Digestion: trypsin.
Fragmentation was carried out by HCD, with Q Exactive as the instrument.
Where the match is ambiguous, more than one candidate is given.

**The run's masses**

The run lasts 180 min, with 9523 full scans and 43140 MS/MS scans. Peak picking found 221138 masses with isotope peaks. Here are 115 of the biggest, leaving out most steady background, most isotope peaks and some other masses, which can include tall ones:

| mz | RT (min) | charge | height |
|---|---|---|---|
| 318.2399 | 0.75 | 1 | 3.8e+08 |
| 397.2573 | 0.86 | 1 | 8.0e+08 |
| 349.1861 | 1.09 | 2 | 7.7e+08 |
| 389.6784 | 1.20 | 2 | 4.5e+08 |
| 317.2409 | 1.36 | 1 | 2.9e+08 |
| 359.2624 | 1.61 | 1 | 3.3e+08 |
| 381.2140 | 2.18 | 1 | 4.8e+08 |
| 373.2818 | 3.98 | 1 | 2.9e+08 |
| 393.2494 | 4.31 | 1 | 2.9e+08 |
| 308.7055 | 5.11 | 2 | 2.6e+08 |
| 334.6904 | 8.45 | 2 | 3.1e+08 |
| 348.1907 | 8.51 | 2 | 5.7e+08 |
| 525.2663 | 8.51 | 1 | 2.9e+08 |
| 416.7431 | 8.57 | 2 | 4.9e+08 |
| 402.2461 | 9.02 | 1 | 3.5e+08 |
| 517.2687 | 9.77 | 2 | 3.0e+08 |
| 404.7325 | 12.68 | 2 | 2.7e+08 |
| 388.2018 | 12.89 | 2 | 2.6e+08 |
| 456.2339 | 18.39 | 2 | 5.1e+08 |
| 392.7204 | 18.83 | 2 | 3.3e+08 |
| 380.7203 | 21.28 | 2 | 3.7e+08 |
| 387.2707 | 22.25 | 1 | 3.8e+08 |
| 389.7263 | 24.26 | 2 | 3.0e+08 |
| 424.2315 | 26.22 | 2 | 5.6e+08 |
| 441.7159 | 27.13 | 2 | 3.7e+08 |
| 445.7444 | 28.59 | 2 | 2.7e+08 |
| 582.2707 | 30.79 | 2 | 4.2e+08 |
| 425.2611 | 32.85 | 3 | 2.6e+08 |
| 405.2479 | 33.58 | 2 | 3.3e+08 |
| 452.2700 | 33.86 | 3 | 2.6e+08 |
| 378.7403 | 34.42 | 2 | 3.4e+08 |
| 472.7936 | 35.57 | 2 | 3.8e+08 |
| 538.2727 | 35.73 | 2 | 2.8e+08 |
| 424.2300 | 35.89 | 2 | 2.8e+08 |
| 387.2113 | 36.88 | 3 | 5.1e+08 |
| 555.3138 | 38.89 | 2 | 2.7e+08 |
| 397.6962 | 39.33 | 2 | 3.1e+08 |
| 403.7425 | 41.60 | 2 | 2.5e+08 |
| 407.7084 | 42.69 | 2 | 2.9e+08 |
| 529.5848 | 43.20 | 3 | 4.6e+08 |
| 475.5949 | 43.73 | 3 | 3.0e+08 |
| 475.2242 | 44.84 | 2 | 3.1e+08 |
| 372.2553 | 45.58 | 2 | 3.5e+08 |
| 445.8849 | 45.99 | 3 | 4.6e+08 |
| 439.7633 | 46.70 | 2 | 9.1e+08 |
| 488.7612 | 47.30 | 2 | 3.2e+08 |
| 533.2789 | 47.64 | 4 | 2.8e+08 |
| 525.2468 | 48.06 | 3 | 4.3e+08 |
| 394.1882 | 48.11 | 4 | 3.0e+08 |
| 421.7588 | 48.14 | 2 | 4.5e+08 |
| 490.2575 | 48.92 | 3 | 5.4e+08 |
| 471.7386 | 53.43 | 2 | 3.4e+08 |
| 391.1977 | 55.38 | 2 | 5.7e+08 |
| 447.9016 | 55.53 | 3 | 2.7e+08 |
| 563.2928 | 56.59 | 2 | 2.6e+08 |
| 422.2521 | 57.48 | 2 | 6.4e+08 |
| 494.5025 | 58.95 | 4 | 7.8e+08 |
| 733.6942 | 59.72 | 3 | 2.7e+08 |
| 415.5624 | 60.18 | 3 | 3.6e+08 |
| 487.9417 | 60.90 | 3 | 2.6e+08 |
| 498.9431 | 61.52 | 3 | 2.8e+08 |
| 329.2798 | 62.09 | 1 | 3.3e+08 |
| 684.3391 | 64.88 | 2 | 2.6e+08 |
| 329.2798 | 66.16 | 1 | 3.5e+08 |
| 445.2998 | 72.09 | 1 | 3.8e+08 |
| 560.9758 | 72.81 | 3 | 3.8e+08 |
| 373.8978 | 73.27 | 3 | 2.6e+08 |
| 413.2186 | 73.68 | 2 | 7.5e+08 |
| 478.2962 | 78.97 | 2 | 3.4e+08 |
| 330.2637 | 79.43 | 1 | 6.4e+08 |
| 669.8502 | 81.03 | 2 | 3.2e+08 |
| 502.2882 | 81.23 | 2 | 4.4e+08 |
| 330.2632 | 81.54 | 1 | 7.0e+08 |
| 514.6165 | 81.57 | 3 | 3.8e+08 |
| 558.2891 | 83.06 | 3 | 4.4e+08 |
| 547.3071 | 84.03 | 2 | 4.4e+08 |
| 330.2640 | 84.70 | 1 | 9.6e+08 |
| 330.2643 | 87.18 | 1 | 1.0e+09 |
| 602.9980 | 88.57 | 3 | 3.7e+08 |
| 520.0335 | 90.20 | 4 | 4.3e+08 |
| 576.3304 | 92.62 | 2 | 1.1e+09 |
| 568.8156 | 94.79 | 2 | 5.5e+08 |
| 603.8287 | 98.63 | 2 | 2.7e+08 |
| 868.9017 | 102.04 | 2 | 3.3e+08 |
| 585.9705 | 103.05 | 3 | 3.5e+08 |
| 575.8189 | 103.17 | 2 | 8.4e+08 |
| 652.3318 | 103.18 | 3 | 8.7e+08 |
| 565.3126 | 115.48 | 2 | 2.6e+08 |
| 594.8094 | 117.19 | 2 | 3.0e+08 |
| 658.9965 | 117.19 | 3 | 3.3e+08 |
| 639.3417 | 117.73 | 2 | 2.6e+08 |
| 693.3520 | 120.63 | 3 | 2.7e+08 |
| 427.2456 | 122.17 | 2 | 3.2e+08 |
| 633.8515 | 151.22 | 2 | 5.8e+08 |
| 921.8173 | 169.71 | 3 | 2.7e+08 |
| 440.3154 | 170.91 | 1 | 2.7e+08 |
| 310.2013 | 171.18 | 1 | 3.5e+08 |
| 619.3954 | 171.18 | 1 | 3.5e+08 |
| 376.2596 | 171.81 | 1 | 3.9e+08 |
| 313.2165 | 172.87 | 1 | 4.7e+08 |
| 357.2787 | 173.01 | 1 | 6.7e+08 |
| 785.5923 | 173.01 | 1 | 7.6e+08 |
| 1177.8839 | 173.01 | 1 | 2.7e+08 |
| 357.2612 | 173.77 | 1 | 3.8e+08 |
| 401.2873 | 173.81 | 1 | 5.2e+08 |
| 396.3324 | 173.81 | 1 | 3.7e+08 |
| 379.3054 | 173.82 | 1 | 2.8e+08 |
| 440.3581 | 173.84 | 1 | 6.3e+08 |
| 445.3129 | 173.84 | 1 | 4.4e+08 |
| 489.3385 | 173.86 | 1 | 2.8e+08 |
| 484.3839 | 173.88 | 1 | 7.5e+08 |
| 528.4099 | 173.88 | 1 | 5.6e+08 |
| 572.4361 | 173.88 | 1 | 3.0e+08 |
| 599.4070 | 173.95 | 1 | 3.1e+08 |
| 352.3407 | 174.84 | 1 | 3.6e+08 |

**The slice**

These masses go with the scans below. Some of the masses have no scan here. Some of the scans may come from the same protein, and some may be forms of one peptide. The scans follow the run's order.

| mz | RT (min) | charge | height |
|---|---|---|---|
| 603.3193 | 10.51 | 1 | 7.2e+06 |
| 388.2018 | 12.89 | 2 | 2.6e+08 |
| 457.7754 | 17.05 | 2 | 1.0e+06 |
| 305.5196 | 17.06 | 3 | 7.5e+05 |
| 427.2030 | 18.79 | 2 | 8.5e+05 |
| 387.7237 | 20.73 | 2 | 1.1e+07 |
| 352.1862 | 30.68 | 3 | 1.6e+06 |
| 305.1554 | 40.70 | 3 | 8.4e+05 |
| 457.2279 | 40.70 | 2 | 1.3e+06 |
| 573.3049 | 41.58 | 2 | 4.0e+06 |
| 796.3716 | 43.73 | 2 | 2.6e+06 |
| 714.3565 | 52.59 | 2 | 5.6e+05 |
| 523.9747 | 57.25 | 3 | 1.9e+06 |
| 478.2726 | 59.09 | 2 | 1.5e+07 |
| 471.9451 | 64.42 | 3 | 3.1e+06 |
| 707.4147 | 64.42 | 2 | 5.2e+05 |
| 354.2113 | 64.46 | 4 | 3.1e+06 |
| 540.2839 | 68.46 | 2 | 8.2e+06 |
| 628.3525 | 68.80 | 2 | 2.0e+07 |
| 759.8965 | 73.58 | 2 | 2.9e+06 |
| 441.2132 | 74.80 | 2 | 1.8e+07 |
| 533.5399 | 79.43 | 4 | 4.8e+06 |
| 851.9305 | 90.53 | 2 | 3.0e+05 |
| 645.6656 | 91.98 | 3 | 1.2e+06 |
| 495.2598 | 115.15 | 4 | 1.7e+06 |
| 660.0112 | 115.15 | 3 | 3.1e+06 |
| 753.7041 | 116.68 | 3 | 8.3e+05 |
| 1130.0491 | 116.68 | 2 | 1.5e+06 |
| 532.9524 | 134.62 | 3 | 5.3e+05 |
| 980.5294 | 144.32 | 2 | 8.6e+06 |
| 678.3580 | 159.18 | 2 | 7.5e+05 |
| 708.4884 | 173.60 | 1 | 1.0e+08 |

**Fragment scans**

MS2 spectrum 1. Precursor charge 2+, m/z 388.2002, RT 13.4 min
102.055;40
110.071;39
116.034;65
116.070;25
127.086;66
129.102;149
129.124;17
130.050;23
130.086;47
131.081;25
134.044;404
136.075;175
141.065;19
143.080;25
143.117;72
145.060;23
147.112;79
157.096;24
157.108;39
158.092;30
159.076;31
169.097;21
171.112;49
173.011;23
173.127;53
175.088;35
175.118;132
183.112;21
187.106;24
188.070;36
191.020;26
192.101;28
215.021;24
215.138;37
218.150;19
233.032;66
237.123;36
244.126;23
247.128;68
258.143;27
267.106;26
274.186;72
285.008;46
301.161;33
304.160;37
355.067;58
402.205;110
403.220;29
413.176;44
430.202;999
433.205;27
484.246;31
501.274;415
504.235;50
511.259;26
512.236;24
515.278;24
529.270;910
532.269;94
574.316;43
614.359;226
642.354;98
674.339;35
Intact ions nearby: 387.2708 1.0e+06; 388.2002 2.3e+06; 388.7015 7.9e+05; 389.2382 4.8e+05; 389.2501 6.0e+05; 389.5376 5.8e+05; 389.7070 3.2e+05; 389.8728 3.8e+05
Fragment annotation:
* 134.044 = y1
* 247.128 = y2
* 301.161 = b3
* 430.202 = b4
* 529.270 = b5
* 642.354 = b6
* 116.034 = y1-H2O
* 413.176 = b4-NH3
* 511.259 = b5-H2O
* 402.205 = a4
* 501.274 = a5
* 614.359 = a6
* 145.060 = int. SG
* 102.055 = imm(E)
Sequence: RSGEVID
ID confidence: 99%

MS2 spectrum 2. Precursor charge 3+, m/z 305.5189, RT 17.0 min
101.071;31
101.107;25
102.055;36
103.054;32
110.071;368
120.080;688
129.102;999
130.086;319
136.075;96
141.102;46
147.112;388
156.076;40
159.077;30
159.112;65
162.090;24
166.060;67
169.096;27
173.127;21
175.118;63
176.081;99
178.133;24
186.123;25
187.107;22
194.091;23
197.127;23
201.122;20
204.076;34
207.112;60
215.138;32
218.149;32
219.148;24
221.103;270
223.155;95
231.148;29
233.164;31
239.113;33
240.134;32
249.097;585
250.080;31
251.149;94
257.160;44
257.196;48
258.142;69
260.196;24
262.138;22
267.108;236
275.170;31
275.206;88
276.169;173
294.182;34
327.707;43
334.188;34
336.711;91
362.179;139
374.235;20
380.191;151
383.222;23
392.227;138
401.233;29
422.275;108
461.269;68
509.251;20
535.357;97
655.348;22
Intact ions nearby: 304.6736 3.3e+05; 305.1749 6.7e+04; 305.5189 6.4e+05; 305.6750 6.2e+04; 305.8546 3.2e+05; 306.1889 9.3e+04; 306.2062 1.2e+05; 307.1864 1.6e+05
Fragment annotation:
* 147.112 = y1
* 275.206 = y2
* 422.275 = y3
* 535.357 = y4
* 336.711 = y5++
* 401.233 = y6++
* 380.191 = b3
* 129.102 = y1-H2O
* 130.086 = y1-NH3
* 257.196 = y2-H2O
* 392.227 = y6-H2O++
* 362.179 = b3-H2O
* 215.138 = a2
* 101.107 = imm(K)
* 102.055 = imm(E)
* 110.071 = imm(H)
* 120.080 = imm(F)
Sequence: LEHIFKK
ID confidence: 98%

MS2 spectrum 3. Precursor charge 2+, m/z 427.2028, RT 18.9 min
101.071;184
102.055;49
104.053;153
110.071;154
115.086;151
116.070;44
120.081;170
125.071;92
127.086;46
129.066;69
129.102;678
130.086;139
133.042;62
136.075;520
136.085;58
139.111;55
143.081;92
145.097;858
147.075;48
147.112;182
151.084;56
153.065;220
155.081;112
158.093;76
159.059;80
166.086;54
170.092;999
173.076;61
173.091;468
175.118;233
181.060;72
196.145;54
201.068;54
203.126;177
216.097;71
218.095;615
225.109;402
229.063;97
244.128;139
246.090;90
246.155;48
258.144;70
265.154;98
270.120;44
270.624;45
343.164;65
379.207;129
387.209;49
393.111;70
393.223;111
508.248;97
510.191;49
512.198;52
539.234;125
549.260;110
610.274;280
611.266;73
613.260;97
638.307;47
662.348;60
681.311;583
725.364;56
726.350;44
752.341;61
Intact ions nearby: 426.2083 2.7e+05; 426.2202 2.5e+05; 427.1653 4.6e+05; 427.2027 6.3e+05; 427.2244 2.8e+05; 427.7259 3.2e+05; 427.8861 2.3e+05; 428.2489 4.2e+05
Fragment annotation:
* 175.118 = y1
* 379.207 = y3
* 539.234 = y4
* 270.120 = y4++
* 610.274 = y5
* 681.311 = y6
* 752.341 = y7
* 173.091 = b2
* 244.128 = b3
* 158.093 = y1-NH3
* 155.081 = b2-H2O
* 145.097 = a2
* 120.081 = imm(F)
* 133.042 = imm(C(cam))
Sequence: TAAAC[+57.0215]GFR
ID confidence: 99%

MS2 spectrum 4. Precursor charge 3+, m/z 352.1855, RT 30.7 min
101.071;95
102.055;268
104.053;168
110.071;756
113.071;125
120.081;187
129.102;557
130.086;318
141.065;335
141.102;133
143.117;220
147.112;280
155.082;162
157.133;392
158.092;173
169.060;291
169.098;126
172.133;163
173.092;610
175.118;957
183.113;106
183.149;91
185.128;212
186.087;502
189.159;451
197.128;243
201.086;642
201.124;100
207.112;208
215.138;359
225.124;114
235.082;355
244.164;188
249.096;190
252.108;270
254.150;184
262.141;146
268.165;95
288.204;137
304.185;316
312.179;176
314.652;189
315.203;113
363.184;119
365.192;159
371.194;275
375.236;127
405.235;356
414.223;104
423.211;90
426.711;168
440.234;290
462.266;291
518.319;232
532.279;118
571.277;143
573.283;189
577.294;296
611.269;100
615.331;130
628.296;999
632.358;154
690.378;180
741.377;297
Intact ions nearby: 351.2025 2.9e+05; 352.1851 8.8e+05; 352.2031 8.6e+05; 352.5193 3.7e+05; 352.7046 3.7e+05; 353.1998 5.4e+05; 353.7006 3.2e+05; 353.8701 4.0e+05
Fragment annotation:
* 175.118 = y1
* 312.179 = y2
* 440.234 = y3
* 571.277 = y4
* 628.296 = y5
* 314.652 = y5++
* 741.377 = y6
* 371.194 = y6++
* 185.128 = b2
* 158.092 = y1-NH3
* 423.211 = y3-NH3
* 611.269 = y5-NH3
* 426.711 = y7-H2O++
* 157.133 = a2
* 101.071 = imm(Q)
* 102.055 = imm(E)
* 104.053 = imm(M)
* 110.071 = imm(H)
Sequence: IAELGMQHR
ID confidence: 99%

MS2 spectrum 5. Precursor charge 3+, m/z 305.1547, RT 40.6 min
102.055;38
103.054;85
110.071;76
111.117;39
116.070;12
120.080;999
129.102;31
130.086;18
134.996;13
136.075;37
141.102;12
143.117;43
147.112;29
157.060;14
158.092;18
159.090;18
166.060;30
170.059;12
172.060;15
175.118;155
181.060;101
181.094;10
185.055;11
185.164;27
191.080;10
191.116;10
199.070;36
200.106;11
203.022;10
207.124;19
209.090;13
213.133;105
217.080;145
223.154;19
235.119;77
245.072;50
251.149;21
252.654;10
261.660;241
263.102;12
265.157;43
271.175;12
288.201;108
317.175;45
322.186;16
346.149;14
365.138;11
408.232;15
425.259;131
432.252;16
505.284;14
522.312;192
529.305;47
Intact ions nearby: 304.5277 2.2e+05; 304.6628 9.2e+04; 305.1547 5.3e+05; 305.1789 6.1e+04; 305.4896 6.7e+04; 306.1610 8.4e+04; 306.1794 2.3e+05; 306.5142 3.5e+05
Fragment annotation:
* 175.118 = y1
* 288.201 = y2
* 425.259 = y3
* 213.133 = y3++
* 522.312 = y4
* 261.660 = y4++
* 263.102 = b2
* 158.092 = y1-NH3
* 271.175 = y2-NH3
* 408.232 = y3-NH3
* 505.284 = y4-NH3
* 317.175 = y5-H2O++
* 207.124 = int. PH-CO
* 223.154 = int. HI-CO
* 235.119 = int. PH
* 251.149 = int. HI
* 102.055 = imm(E)
* 110.071 = imm(H)
* 120.080 = imm(F)
Sequence: FDEPHIR
ID confidence: 99%

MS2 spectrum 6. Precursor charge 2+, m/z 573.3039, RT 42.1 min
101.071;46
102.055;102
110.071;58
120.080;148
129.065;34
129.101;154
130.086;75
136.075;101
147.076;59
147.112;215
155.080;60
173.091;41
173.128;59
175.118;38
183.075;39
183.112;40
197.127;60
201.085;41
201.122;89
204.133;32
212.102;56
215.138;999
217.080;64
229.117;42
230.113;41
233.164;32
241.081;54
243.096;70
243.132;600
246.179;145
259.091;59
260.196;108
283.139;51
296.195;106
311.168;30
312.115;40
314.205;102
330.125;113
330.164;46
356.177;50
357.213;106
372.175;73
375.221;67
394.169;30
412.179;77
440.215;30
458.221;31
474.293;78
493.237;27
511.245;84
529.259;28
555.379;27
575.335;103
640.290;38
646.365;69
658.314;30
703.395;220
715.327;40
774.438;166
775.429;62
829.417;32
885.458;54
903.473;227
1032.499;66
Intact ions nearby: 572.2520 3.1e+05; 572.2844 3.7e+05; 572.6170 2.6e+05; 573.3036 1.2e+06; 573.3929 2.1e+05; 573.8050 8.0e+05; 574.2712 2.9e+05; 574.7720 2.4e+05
Fragment annotation:
* 147.112 = y1
* 246.179 = y2
* 375.221 = y3
* 474.293 = y4
* 575.335 = y5
* 703.395 = y7
* 774.438 = y8
* 903.473 = y9
* 243.132 = b2
* 372.175 = b3
* 129.101 = y1-H2O
* 130.086 = y1-NH3
* 357.213 = y3-H2O
* 885.458 = y9-H2O
* 215.138 = a2
* 101.071 = int. AG-CO
* 129.065 = int. AG
* 155.080 = int. AT-H2O
* 173.091 = int. AT
* 173.128 = int. TV-CO
* 183.075 = int. EA-H2O
* 183.112 = int. TV-H2O
* 201.085 = int. EA
* 201.122 = int. TV
* 212.102 = int. GAT-H2O
* 229.117 = int. VE
* 230.113 = int. GAT
* 241.081 = int. EE-H2O
* 259.091 = int. EE
* 312.115 = int. EEA-H2O
* 330.125 = int. EEA
* 330.164 = int. TVE
* 102.055 = imm(E)
Sequence: LEEAGATVEVK
ID confidence: 99%

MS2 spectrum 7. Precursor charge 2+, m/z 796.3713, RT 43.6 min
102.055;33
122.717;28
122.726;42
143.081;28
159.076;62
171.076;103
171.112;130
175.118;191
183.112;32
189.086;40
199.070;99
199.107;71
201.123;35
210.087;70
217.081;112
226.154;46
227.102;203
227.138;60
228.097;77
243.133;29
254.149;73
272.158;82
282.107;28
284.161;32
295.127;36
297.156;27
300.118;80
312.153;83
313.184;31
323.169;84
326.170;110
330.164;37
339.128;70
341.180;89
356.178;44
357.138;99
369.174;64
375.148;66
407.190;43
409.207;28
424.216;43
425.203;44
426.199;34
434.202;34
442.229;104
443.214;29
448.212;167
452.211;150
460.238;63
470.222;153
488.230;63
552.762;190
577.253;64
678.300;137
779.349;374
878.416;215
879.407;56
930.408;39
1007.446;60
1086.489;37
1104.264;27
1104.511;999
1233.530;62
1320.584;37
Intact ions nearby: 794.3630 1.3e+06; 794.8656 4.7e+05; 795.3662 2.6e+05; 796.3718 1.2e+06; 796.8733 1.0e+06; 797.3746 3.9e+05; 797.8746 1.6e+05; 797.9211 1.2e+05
Fragment annotation:
* 175.118 = y1
* 448.212 = y4
* 577.253 = y5
* 678.300 = y6
* 779.349 = y7
* 878.416 = y8
* 1007.446 = y9
* 1104.511 = y10
* 552.762 = y10++
* 1320.584 = y12
* 171.112 = b2
* 272.158 = b3
* 488.230 = b5
* 1086.489 = y10-H2O
* 254.149 = b3-H2O
* 341.180 = b4-H2O
* 470.222 = b5-H2O
* 460.238 = a5
* 159.076 = int. GT
* 171.076 = int. TS-H2O
* 183.112 = int. VT-H2O
* 189.086 = int. TS
* 199.070 = int. SE-H2O
* 199.107 = int. EP-CO
* 201.123 = int. VT
* 217.081 = int. SE
* 227.102 = int. EP
* 312.153 = int. EVT-H2O
* 326.170 = int. PEV
* 330.164 = int. EVT
* 375.148 = int. GTSE
* 102.055 = imm(E)
Sequence: LGTSEPEVTTEGTN[+0.9840]R
ID confidence: 98%

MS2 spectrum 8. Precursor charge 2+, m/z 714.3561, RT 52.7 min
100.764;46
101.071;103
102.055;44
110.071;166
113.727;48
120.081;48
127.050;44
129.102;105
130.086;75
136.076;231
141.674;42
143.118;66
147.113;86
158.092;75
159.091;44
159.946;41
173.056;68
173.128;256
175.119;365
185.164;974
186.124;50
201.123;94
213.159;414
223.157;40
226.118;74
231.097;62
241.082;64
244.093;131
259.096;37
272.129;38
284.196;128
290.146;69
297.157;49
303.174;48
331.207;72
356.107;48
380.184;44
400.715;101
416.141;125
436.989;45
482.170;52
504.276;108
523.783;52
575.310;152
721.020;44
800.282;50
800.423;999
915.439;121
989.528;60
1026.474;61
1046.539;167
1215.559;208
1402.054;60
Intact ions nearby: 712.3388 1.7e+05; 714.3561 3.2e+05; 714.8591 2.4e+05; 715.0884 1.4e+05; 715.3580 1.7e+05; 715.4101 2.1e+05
Fragment annotation:
* 175.119 = y1
* 290.146 = y2
* 504.276 = y4
* 575.310 = y5
* 800.423 = y7
* 400.715 = y7++
* 1215.559 = y11
* 213.159 = b2
* 158.092 = y1-NH3
* 1026.474 = y9-NH3
* 185.164 = a2
* 173.056 = int. GD
* 226.118 = int. PQ
* 244.093 = int. DQ
* 297.157 = int. PQA
* 416.141 = int. GDQD
* 101.071 = imm(Q)
Sequence: LVGDQDPQATIDR
ID confidence: 99%

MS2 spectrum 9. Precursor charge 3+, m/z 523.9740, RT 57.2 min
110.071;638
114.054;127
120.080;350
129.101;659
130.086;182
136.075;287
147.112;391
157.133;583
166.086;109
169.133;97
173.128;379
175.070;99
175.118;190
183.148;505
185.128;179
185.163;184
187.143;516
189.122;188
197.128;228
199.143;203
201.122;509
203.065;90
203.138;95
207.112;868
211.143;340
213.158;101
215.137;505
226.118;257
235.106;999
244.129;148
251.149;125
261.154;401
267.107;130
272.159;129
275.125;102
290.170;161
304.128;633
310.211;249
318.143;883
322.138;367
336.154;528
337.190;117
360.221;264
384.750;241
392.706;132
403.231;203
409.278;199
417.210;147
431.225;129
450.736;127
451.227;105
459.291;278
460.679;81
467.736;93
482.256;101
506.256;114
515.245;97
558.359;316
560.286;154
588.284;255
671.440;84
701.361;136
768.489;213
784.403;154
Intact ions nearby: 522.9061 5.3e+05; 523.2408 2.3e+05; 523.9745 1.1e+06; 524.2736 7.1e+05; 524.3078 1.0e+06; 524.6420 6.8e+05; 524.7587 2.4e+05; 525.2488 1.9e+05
Fragment annotation:
* 147.112 = y1
* 261.154 = y2
* 360.221 = y3
* 459.291 = y4
* 558.359 = y5
* 671.440 = y6
* 768.489 = y7
* 384.750 = y7++
* 185.128 = b2
* 451.227 = b4
* 226.118 = b4++
* 588.284 = b5
* 701.361 = b6
* 129.101 = y1-H2O
* 130.086 = y1-NH3
* 244.129 = y2-NH3
* 784.403 = b7-H2O
* 392.706 = b7-H2O++
* 157.133 = a2
* 560.286 = a5
* 310.211 = int. PIV
* 409.278 = int. PIVV
* 110.071 = imm(H)
Sequence: ALEHHLTPIVVVNK
ID confidence: 99%

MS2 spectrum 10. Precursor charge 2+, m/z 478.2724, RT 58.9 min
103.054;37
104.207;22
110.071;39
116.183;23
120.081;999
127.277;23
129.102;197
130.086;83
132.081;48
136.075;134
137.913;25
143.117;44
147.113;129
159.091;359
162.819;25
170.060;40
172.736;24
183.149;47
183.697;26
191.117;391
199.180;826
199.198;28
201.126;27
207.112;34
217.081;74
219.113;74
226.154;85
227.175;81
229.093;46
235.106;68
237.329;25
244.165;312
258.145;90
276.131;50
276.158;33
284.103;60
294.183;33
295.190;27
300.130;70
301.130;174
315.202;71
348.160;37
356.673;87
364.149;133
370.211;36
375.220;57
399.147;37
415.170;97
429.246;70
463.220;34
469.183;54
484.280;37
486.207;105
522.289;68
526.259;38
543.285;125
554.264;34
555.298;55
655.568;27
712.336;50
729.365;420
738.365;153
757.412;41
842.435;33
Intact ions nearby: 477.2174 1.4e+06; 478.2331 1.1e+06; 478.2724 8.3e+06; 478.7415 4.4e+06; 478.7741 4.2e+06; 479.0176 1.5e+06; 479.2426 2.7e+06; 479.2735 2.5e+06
Fragment annotation:
* 147.113 = y1
* 244.165 = y2
* 315.202 = y3
* 429.246 = y4
* 543.285 = y5
* 729.365 = y6
* 227.175 = b2
* 129.102 = y1-H2O
* 130.086 = y1-NH3
* 226.154 = y2-H2O
* 526.259 = y5-NH3
* 712.336 = y6-NH3
* 356.673 = y6-NH3++
* 199.180 = a2
* 300.130 = int. NNA
* 415.170 = int. WNN
* 486.207 = int. WNNA
* 159.091 = imm(W)
Sequence: LIWNNAPK
ID confidence: 98%

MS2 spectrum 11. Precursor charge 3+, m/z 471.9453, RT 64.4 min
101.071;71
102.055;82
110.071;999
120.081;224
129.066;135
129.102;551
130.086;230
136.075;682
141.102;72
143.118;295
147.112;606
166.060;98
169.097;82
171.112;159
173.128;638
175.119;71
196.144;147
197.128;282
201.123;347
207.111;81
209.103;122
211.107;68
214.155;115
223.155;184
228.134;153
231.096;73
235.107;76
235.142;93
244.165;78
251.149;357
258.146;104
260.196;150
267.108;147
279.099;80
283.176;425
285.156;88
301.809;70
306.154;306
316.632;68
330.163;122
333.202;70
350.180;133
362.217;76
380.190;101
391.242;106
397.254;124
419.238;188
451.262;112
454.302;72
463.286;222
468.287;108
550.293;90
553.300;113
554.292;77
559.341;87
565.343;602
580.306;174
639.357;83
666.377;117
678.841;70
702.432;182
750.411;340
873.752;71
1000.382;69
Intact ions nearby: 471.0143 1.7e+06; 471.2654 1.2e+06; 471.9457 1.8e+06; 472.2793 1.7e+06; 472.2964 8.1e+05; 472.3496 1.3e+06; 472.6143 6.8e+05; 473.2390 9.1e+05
Fragment annotation:
* 147.112 = y1
* 260.196 = y2
* 397.254 = y3
* 468.287 = y4
* 565.343 = y5
* 283.176 = y5++
* 201.123 = b2
* 451.262 = b4
* 580.306 = b5
* 750.411 = b7
* 129.102 = y1-H2O
* 130.086 = y1-NH3
* 173.128 = a2
* 141.102 = int. PA-CO
* 143.118 = int. IG-CO
* 169.097 = int. PA
* 171.112 = int. IG
* 197.128 = int. VP
* 209.103 = int. AH
* 223.155 = int. IH-CO
* 251.149 = int. IH
* 267.108 = int. HE
* 306.154 = int. PAH
* 380.190 = int. IHE
* 419.238 = int. PAHI
* 102.055 = imm(E)
* 110.071 = imm(H)
Sequence: SIIHEIGVPAHIK
ID confidence: 99%

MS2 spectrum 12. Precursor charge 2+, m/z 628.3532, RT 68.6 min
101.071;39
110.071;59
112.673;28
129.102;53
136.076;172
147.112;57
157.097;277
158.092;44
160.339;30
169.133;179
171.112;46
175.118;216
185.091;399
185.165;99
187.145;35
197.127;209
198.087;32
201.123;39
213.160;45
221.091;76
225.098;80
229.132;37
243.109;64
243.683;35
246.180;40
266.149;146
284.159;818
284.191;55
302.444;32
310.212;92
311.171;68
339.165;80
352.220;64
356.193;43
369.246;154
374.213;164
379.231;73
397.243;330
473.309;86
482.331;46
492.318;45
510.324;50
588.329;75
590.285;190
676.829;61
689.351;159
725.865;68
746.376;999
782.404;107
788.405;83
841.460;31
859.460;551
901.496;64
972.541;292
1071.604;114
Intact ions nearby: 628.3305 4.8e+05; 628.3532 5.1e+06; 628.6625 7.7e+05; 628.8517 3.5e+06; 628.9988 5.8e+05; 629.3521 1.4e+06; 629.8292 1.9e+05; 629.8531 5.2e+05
Fragment annotation:
* 175.118 = y1
* 374.213 = y4
* 590.285 = y6
* 689.351 = y7
* 746.376 = y8
* 859.460 = y9
* 972.541 = y10
* 1071.604 = y11
* 185.091 = b2
* 284.159 = b3
* 397.243 = b4
* 510.324 = b5
* 158.092 = y1-NH3
* 229.132 = y2-NH3
* 266.149 = b3-H2O
* 379.231 = b4-H2O
* 492.318 = b5-H2O
* 157.097 = a2
* 369.246 = a4
* 482.331 = a5
* 169.133 = int. PV-CO
* 171.112 = int. LG
* 185.165 = int. VI-CO
* 197.127 = int. PV
* 213.160 = int. VI
* 310.212 = int. PVI
Sequence: SPVILGVSEGAAR
ID confidence: 99%

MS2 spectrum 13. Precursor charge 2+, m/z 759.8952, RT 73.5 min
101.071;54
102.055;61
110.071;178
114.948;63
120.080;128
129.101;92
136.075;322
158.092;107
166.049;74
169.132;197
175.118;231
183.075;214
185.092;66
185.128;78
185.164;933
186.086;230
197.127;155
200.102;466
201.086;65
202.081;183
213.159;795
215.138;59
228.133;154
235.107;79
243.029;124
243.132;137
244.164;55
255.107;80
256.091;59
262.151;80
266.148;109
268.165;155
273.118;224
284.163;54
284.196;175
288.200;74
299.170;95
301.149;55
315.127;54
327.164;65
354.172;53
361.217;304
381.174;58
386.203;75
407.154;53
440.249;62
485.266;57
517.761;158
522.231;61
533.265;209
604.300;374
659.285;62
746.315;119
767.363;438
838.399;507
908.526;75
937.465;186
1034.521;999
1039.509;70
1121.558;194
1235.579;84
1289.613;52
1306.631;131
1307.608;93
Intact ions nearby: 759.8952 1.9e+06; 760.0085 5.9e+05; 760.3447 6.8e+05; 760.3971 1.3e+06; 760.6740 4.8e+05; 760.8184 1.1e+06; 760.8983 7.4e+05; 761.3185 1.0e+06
Fragment annotation:
* 175.118 = y1
* 262.151 = y2
* 361.217 = y3
* 533.265 = y5
* 604.300 = y6
* 767.363 = y7
* 838.399 = y8
* 937.465 = y9
* 1034.521 = y10
* 517.761 = y10++
* 1121.558 = y11
* 1235.579 = y12
* 1306.631 = y13
* 213.159 = b2
* 284.196 = b3
* 485.266 = b5
* 158.092 = y1-NH3
* 1289.613 = y13-NH3
* 185.164 = a2
* 169.132 = int. PV-CO
* 185.092 = int. SP
* 185.128 = int. LA
* 186.086 = int. AN
* 197.127 = int. PV
* 202.081 = int. NS
* 235.107 = int. AY
* 255.107 = int. ANS-H2O
* 268.165 = int. PVA
* 273.118 = int. ANS
* 299.170 = int. LAN
* 386.203 = int. LANS
* 407.154 = int. YAGD
* 136.075 = imm(Y)
Sequence: VLANSPVAYAGDVSR
ID confidence: 99%

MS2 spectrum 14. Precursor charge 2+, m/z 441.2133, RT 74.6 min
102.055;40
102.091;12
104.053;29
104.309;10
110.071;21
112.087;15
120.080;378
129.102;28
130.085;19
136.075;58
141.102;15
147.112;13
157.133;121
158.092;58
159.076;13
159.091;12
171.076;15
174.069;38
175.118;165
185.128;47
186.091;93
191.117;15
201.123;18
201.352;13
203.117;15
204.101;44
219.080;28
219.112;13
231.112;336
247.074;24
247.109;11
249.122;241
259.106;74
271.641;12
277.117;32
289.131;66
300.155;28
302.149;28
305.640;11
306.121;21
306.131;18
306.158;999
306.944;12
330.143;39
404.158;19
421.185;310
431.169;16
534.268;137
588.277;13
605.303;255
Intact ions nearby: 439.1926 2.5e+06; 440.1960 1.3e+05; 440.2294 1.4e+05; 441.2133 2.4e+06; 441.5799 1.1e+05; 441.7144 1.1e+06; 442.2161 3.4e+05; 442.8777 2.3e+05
Fragment annotation:
* 175.118 = y1
* 306.158 = y2
* 421.185 = y3
* 534.268 = y4
* 605.303 = y5
* 277.117 = b2
* 158.092 = y1-NH3
* 289.131 = y2-NH3
* 404.158 = y3-NH3
* 588.277 = y5-NH3
* 259.106 = b2-H2O
* 330.143 = b3-H2O
* 102.055 = a1
* 249.122 = a2
* 157.133 = int. AL-CO
* 185.128 = int. AL
* 191.117 = int. FA-CO
* 219.080 = int. DM-CO
* 219.112 = int. FA
* 247.074 = int. DM
* 300.155 = int. ALD
* 104.053 = imm(M)
* 112.087 = imm(R-NH3)
* 120.080 = imm(F)
Sequence: EFALDMR
ID confidence: 98%

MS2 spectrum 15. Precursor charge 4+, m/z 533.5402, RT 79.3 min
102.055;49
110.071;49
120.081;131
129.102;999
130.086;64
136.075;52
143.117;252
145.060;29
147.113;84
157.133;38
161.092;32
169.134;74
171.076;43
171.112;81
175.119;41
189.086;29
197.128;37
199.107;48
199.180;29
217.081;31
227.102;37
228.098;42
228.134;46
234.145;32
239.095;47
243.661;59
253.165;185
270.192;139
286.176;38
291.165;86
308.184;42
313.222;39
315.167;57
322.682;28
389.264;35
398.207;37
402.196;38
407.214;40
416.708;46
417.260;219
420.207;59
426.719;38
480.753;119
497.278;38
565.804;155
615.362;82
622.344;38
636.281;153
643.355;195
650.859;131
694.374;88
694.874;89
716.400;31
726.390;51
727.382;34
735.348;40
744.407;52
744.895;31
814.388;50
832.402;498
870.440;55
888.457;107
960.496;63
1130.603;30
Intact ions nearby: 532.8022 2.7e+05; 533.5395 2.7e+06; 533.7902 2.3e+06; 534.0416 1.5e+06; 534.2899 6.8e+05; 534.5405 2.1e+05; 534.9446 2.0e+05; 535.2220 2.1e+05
Fragment annotation:
* 147.113 = y1
* 234.145 = y2
* 291.165 = y3
* 420.207 = y4
* 636.281 = y6
* 735.348 = y7
* 832.402 = y8
* 416.708 = y8++
* 960.496 = y9
* 480.753 = y9++
* 1130.603 = y11
* 565.804 = y11++
* 622.344 = y12++
* 650.859 = y13++
* 694.374 = y14++
* 744.895 = y15++
* 270.192 = b2
* 417.260 = b3
* 643.355 = b5
* 744.407 = b6
* 888.457 = b8
* 129.102 = y1-H2O
* 130.086 = y1-NH3
* 402.196 = y4-H2O
* 814.388 = y8-H2O
* 253.165 = b2-NH3
* 726.390 = b6-H2O
* 727.382 = b6-NH3
* 407.214 = b7-H2O++
* 870.440 = b8-H2O
* 389.264 = a3
* 615.362 = a5
* 143.117 = int. GI-CO
* 145.060 = int. SG
* 161.092 = int. TS-CO
* 169.134 = int. PV-CO
* 171.076 = int. TS-H2O
* 171.112 = int. GI
* 189.086 = int. TS
* 197.128 = int. PV
* 199.107 = int. PE-CO
* 217.081 = int. SE
* 227.102 = int. PE
* 228.134 = int. GIG
* 315.167 = int. SGIG
* 102.055 = imm(E)
* 120.081 = imm(F)
* 694.874 = y14++ isotope
Sequence: IRFPETSGIGIKPVSEEGSK
ID confidence: 99%

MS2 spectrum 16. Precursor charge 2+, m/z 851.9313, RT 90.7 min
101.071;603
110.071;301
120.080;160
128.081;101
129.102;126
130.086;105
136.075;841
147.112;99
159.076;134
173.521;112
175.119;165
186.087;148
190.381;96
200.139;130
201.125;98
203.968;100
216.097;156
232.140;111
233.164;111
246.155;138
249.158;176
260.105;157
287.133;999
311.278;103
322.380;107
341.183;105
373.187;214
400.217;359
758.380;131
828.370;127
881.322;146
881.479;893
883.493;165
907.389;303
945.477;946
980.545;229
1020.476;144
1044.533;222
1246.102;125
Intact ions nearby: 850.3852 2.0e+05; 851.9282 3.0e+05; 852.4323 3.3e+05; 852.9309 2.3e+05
Fragment annotation:
* 175.119 = y1
* 232.140 = y2
* 945.477 = y9
* 1044.533 = y10
* 159.076 = b2
* 287.133 = b3
* 400.217 = b4
* 758.380 = b7
* 881.479 = y9-CH4SO
* 980.545 = y10-CH4SO
* 373.187 = int. QIM
* 101.071 = imm(Q)
Sequence: TGQIMQVPVGEAM[+15.9949]LGR
ID confidence: 90%

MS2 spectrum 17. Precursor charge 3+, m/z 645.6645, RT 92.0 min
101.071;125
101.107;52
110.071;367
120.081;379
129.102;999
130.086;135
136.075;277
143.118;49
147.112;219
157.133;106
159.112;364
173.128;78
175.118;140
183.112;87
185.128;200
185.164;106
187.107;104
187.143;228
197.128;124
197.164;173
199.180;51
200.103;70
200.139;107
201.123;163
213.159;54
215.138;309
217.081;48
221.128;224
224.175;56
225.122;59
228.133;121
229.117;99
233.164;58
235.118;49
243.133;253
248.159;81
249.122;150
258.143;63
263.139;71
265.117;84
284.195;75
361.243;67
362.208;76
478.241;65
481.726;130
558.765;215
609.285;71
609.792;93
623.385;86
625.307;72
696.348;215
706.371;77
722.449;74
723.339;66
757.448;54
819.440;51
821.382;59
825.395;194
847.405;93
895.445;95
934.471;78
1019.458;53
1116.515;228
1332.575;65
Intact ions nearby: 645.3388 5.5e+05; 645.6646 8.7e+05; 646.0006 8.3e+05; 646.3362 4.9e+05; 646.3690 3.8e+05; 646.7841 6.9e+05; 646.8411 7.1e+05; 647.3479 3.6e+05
Fragment annotation:
* 175.118 = y1
* 478.241 = y4
* 625.307 = y5
* 696.348 = y6
* 825.395 = y7
* 481.726 = y8++
* 1019.458 = y9
* 1116.515 = y10
* 558.765 = y10++
* 609.285 = y11++
* 1332.575 = y12
* 723.339 = y13++
* 847.405 = y15++
* 819.440 = b7
* 895.445 = y16-NH3++
* 224.175 = b2-H2O
* 101.107 = a1
* 362.208 = int. ITF
* 110.071 = imm(H)
* 120.081 = imm(F)
* 609.792 = y11++ isotope
Sequence: KITFLDTPGHEAFTAMR
ID confidence: 99%

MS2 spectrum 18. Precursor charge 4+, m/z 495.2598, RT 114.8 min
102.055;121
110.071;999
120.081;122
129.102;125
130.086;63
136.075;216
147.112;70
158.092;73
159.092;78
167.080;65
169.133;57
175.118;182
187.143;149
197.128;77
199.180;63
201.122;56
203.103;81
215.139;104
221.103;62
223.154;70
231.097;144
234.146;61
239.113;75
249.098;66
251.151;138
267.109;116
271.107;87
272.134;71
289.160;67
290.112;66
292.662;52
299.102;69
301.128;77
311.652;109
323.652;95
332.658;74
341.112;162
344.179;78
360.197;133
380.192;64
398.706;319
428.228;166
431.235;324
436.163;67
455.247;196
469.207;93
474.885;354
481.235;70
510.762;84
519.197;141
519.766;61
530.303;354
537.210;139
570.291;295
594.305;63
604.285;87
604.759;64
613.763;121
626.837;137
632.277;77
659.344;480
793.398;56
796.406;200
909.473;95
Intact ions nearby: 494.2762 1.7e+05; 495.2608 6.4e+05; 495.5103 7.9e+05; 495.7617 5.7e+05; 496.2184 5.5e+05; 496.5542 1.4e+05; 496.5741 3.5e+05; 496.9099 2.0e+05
Fragment annotation:
* 175.118 = y1
* 289.160 = y2
* 360.197 = y3
* 431.235 = y4
* 530.303 = y5
* 659.344 = y6
* 796.406 = y7
* 398.706 = y7++
* 909.473 = y8
* 455.247 = y8++
* 519.766 = y9++
* 570.291 = y10++
* 626.837 = y11++
* 158.092 = y1-NH3
* 272.134 = y2-NH3
* 510.762 = y9-H2O++
* 187.143 = int. TL-CO
* 197.128 = int. TL-H2O
* 203.103 = int. TE-CO
* 215.139 = int. TL
* 221.103 = int. HT-H2O
* 223.154 = int. LH-CO
* 231.097 = int. TE
* 239.113 = int. HT
* 249.098 = int. HE-H2O
* 251.151 = int. LH
* 267.109 = int. HE
* 301.128 = int. YH
* 344.179 = int. LTE
* 380.192 = int. ELH
* 481.235 = int. TELH
* 102.055 = imm(E)
* 110.071 = imm(H)
* 136.075 = imm(Y)
Sequence: NPYHTLLTELHEVAANR
ID confidence: 99%

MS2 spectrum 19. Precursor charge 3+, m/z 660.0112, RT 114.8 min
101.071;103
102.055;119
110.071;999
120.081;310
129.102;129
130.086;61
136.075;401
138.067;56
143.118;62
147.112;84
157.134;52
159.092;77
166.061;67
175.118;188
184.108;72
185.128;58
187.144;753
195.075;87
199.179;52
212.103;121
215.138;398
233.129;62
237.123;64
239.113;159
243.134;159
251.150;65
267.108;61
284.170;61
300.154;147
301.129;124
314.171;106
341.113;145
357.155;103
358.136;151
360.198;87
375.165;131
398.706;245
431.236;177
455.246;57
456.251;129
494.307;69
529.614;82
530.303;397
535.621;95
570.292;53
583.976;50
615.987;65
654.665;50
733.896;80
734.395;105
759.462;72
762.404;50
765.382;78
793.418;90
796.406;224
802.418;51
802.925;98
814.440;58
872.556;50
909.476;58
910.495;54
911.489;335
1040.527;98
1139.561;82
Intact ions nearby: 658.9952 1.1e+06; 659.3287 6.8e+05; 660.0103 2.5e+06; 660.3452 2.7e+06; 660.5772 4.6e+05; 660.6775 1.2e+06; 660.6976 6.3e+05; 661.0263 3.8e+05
The same neutral mass as scan 18, at another charge and at about the same time. The peaks in common include that scan's y1, y3, y4, y5, y7, y7++, y8++ and y10++.
Fragment annotation:
* 175.118 = y1
* 360.198 = y3
* 431.236 = y4
* 530.303 = y5
* 796.406 = y7
* 398.706 = y7++
* 455.246 = y8++
* 570.292 = y10++
* 733.896 = y13++
* 212.103 = b2
* 375.165 = b3
* 793.418 = y14-H2O++
* 195.075 = b2-NH3
* 357.155 = b3-H2O
* 358.136 = b3-NH3
* 765.382 = b13-H2O++
* 184.108 = a2
* 187.144 = int. TL-CO
* 215.138 = int. TL
* 239.113 = int. HT
* 243.134 = int. EL
* 251.150 = int. LH
* 267.108 = int. HE
* 300.154 = int. EVA
* 301.129 = int. YH
* 102.055 = imm(E)
* 110.071 = imm(H)
* 136.075 = imm(Y)
* 734.395 = y13++ isotope
Sequence: NPYHTLLTELHEVAANR
ID confidence: 99%

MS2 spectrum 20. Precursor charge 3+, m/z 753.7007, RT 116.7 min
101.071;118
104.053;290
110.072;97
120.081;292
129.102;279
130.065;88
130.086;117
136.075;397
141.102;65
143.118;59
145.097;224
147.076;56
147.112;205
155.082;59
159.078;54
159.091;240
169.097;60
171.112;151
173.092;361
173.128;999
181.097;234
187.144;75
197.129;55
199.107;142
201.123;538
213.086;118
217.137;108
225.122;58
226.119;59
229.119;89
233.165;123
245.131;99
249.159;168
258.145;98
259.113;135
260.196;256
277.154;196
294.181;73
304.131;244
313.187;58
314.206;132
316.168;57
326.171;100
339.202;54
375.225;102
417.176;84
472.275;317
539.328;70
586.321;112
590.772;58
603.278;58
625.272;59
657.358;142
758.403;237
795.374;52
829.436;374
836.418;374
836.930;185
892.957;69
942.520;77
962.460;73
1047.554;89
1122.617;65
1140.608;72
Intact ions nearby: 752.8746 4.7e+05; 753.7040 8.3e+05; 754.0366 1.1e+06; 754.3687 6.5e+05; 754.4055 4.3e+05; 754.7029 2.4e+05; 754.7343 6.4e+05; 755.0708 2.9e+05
Fragment annotation:
* 147.112 = y1
* 260.196 = y2
* 375.225 = y3
* 472.275 = y4
* 586.321 = y5
* 657.358 = y6
* 758.403 = y7
* 829.436 = y8
* 942.520 = y9
* 1140.608 = y11
* 173.092 = b2
* 304.131 = b3
* 603.278 = b6
* 129.102 = y1-H2O
* 130.086 = y1-NH3
* 1122.617 = y11-H2O
* 155.082 = b2-H2O
* 145.097 = a2
* 316.168 = int. AML
* 326.171 = int. PDL
* 104.053 = imm(M)
* 159.091 = imm(W)
Sequence: TAMLADGSWDAPTIATANPDLK
ID confidence: 99%

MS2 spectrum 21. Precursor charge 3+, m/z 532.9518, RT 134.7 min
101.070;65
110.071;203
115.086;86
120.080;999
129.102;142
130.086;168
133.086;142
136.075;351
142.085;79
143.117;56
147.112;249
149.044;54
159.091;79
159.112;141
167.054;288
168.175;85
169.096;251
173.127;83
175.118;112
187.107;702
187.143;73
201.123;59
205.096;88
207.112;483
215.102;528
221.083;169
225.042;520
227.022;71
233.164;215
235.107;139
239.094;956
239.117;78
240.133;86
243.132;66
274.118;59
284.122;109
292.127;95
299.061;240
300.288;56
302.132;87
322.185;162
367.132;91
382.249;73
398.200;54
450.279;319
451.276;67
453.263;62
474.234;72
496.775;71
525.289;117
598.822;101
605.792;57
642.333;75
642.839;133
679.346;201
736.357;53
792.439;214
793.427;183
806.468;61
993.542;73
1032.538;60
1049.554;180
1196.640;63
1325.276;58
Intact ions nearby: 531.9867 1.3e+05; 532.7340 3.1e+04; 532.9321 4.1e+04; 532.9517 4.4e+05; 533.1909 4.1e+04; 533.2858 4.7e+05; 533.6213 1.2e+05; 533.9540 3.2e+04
Fragment annotation:
* 147.112 = y1
* 450.279 = y3
* 679.346 = y5
* 792.439 = y6
* 453.263 = y7++
* 496.775 = y8++
* 1049.554 = y9
* 525.289 = y9++
* 1196.640 = y10
* 598.822 = y10++
* 642.333 = y11++
* 215.102 = b2
* 1032.538 = b10
* 129.102 = y1-H2O
* 130.086 = y1-NH3
* 187.107 = a2
* 274.118 = int. SFG-H2O
* 284.122 = int. DVS-H2O
* 292.127 = int. SFG
* 302.132 = int. DVS
* 120.080 = imm(F)
Sequence: VDVSFGSLLNDFRK
ID confidence: 99%

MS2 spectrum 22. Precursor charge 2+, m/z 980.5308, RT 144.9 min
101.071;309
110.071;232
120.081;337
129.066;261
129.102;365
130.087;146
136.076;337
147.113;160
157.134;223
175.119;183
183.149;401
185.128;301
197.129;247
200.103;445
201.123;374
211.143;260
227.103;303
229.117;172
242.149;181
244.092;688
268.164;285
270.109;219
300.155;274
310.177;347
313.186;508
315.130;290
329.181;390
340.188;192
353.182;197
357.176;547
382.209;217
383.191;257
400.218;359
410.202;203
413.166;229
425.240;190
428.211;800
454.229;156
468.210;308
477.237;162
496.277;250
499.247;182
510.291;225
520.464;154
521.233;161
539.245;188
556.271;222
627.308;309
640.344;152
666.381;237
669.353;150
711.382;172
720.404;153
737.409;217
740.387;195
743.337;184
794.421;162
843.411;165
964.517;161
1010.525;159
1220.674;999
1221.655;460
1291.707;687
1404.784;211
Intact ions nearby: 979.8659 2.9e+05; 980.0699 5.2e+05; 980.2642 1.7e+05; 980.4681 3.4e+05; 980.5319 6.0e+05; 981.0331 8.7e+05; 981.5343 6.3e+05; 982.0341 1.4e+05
Fragment annotation:
* 175.119 = y1
* 1220.674 = y9
* 1291.707 = y10
* 1404.784 = y11
* 242.149 = b2
* 428.211 = b3
* 556.271 = b4
* 669.353 = b5
* 740.387 = b6
* 410.202 = b3-H2O
* 539.245 = b4-NH3
* 101.071 = a1
* 400.218 = a3
* 268.164 = int. APV
* 313.186 = int. QLA
* 499.247 = int. E[+57.0215]QLA
* 136.076 = imm(Y)
Sequence: QLE[+57.0215]QLAPVYRKESWR
ID confidence: 40%

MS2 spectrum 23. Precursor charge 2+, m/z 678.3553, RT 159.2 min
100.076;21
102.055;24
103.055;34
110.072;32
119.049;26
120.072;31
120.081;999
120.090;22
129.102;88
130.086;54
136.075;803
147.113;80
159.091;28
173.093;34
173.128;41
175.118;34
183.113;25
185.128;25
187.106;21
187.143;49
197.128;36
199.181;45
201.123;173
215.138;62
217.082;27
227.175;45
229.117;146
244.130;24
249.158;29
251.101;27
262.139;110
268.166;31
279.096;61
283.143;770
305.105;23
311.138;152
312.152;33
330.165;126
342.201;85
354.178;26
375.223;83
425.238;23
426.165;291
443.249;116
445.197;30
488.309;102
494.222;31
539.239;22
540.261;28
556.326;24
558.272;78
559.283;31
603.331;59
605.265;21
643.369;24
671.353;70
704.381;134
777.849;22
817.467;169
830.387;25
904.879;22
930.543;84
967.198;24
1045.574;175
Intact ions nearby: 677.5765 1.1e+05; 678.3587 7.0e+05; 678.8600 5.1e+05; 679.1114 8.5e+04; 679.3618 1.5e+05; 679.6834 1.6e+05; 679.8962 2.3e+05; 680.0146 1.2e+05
Fragment annotation:
* 147.113 = y1
* 262.139 = y2
* 375.223 = y3
* 488.309 = y4
* 603.331 = y5
* 704.381 = y6
* 817.467 = y7
* 930.543 = y8
* 1045.574 = y9
* 311.138 = b2
* 426.165 = b3
* 129.102 = y1-H2O
* 130.086 = y1-NH3
* 244.130 = y2-H2O
* 283.143 = a2
* 187.143 = int. IT-CO
* 197.128 = int. IT-H2O
* 199.181 = int. II-CO
* 201.123 = int. DI-CO
* 215.138 = int. IT
* 217.082 = int. TD
* 227.175 = int. II
* 229.117 = int. DI
* 251.101 = int. YD-CO
* 279.096 = int. YD
* 312.152 = int. ITD-H2O
* 330.165 = int. ITD
* 342.201 = int. DII
* 443.249 = int. DIIT
* 120.081 = imm(F)
* 136.075 = imm(Y)
Sequence: FYDIITDLLDK
ID confidence: 99%

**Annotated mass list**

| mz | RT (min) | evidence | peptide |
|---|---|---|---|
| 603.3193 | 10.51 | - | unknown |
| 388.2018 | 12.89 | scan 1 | RSGEVID |
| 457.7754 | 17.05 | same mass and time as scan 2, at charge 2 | LEHIFKK |
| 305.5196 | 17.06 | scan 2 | LEHIFKK |
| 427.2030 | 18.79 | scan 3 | TAAAC[+57.0215]GFR |
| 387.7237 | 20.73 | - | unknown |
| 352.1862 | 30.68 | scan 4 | IAELGMQHR |
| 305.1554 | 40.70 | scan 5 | FDEPHIR |
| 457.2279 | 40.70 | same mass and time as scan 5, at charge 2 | FDEPHIR |
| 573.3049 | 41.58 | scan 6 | LEEAGATVEVK |
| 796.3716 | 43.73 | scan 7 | LGTSEPEVTTEGTN[+0.9840]R |
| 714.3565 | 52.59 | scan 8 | LVGDQDPQATIDR |
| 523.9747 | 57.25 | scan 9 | ALEHHLTPIVVVNK |
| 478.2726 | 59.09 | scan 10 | LIWNNAPK |
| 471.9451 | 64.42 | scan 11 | SIIHEIGVPAHIK |
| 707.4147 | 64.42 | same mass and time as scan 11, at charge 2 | SIIHEIGVPAHIK |
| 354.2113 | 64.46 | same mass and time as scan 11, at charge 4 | SIIHEIGVPAHIK |
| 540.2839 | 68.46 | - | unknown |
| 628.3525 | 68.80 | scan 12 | SPVILGVSEGAAR |
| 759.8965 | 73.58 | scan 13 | VLANSPVAYAGDVSR |
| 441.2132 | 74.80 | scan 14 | EFALDMR |
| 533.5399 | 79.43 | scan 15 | IRFPETSGIGIKPVSEEGSK |
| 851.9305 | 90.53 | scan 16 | TGQIMQVPVGEAM[+15.9949]LGR |
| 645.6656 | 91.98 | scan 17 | KITFLDTPGHEAFTAMR |
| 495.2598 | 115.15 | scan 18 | NPYHTLLTELHEVAANR |
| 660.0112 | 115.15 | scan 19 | NPYHTLLTELHEVAANR |
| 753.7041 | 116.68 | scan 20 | TAMLADGSWDAPTIATANPDLK |
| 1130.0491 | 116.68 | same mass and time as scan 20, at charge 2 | TAMLADGSWDAPTIATANPDLK |
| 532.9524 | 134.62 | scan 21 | VDVSFGSLLNDFRK |
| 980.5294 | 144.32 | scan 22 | QLE[+57.0215]QLAPVYRKESWR (only a guess) |
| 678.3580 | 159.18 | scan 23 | FYDIITDLLDK |
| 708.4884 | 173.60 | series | likely an ethoxylated polymer, one of a series 44.026 Da apart in neutral mass |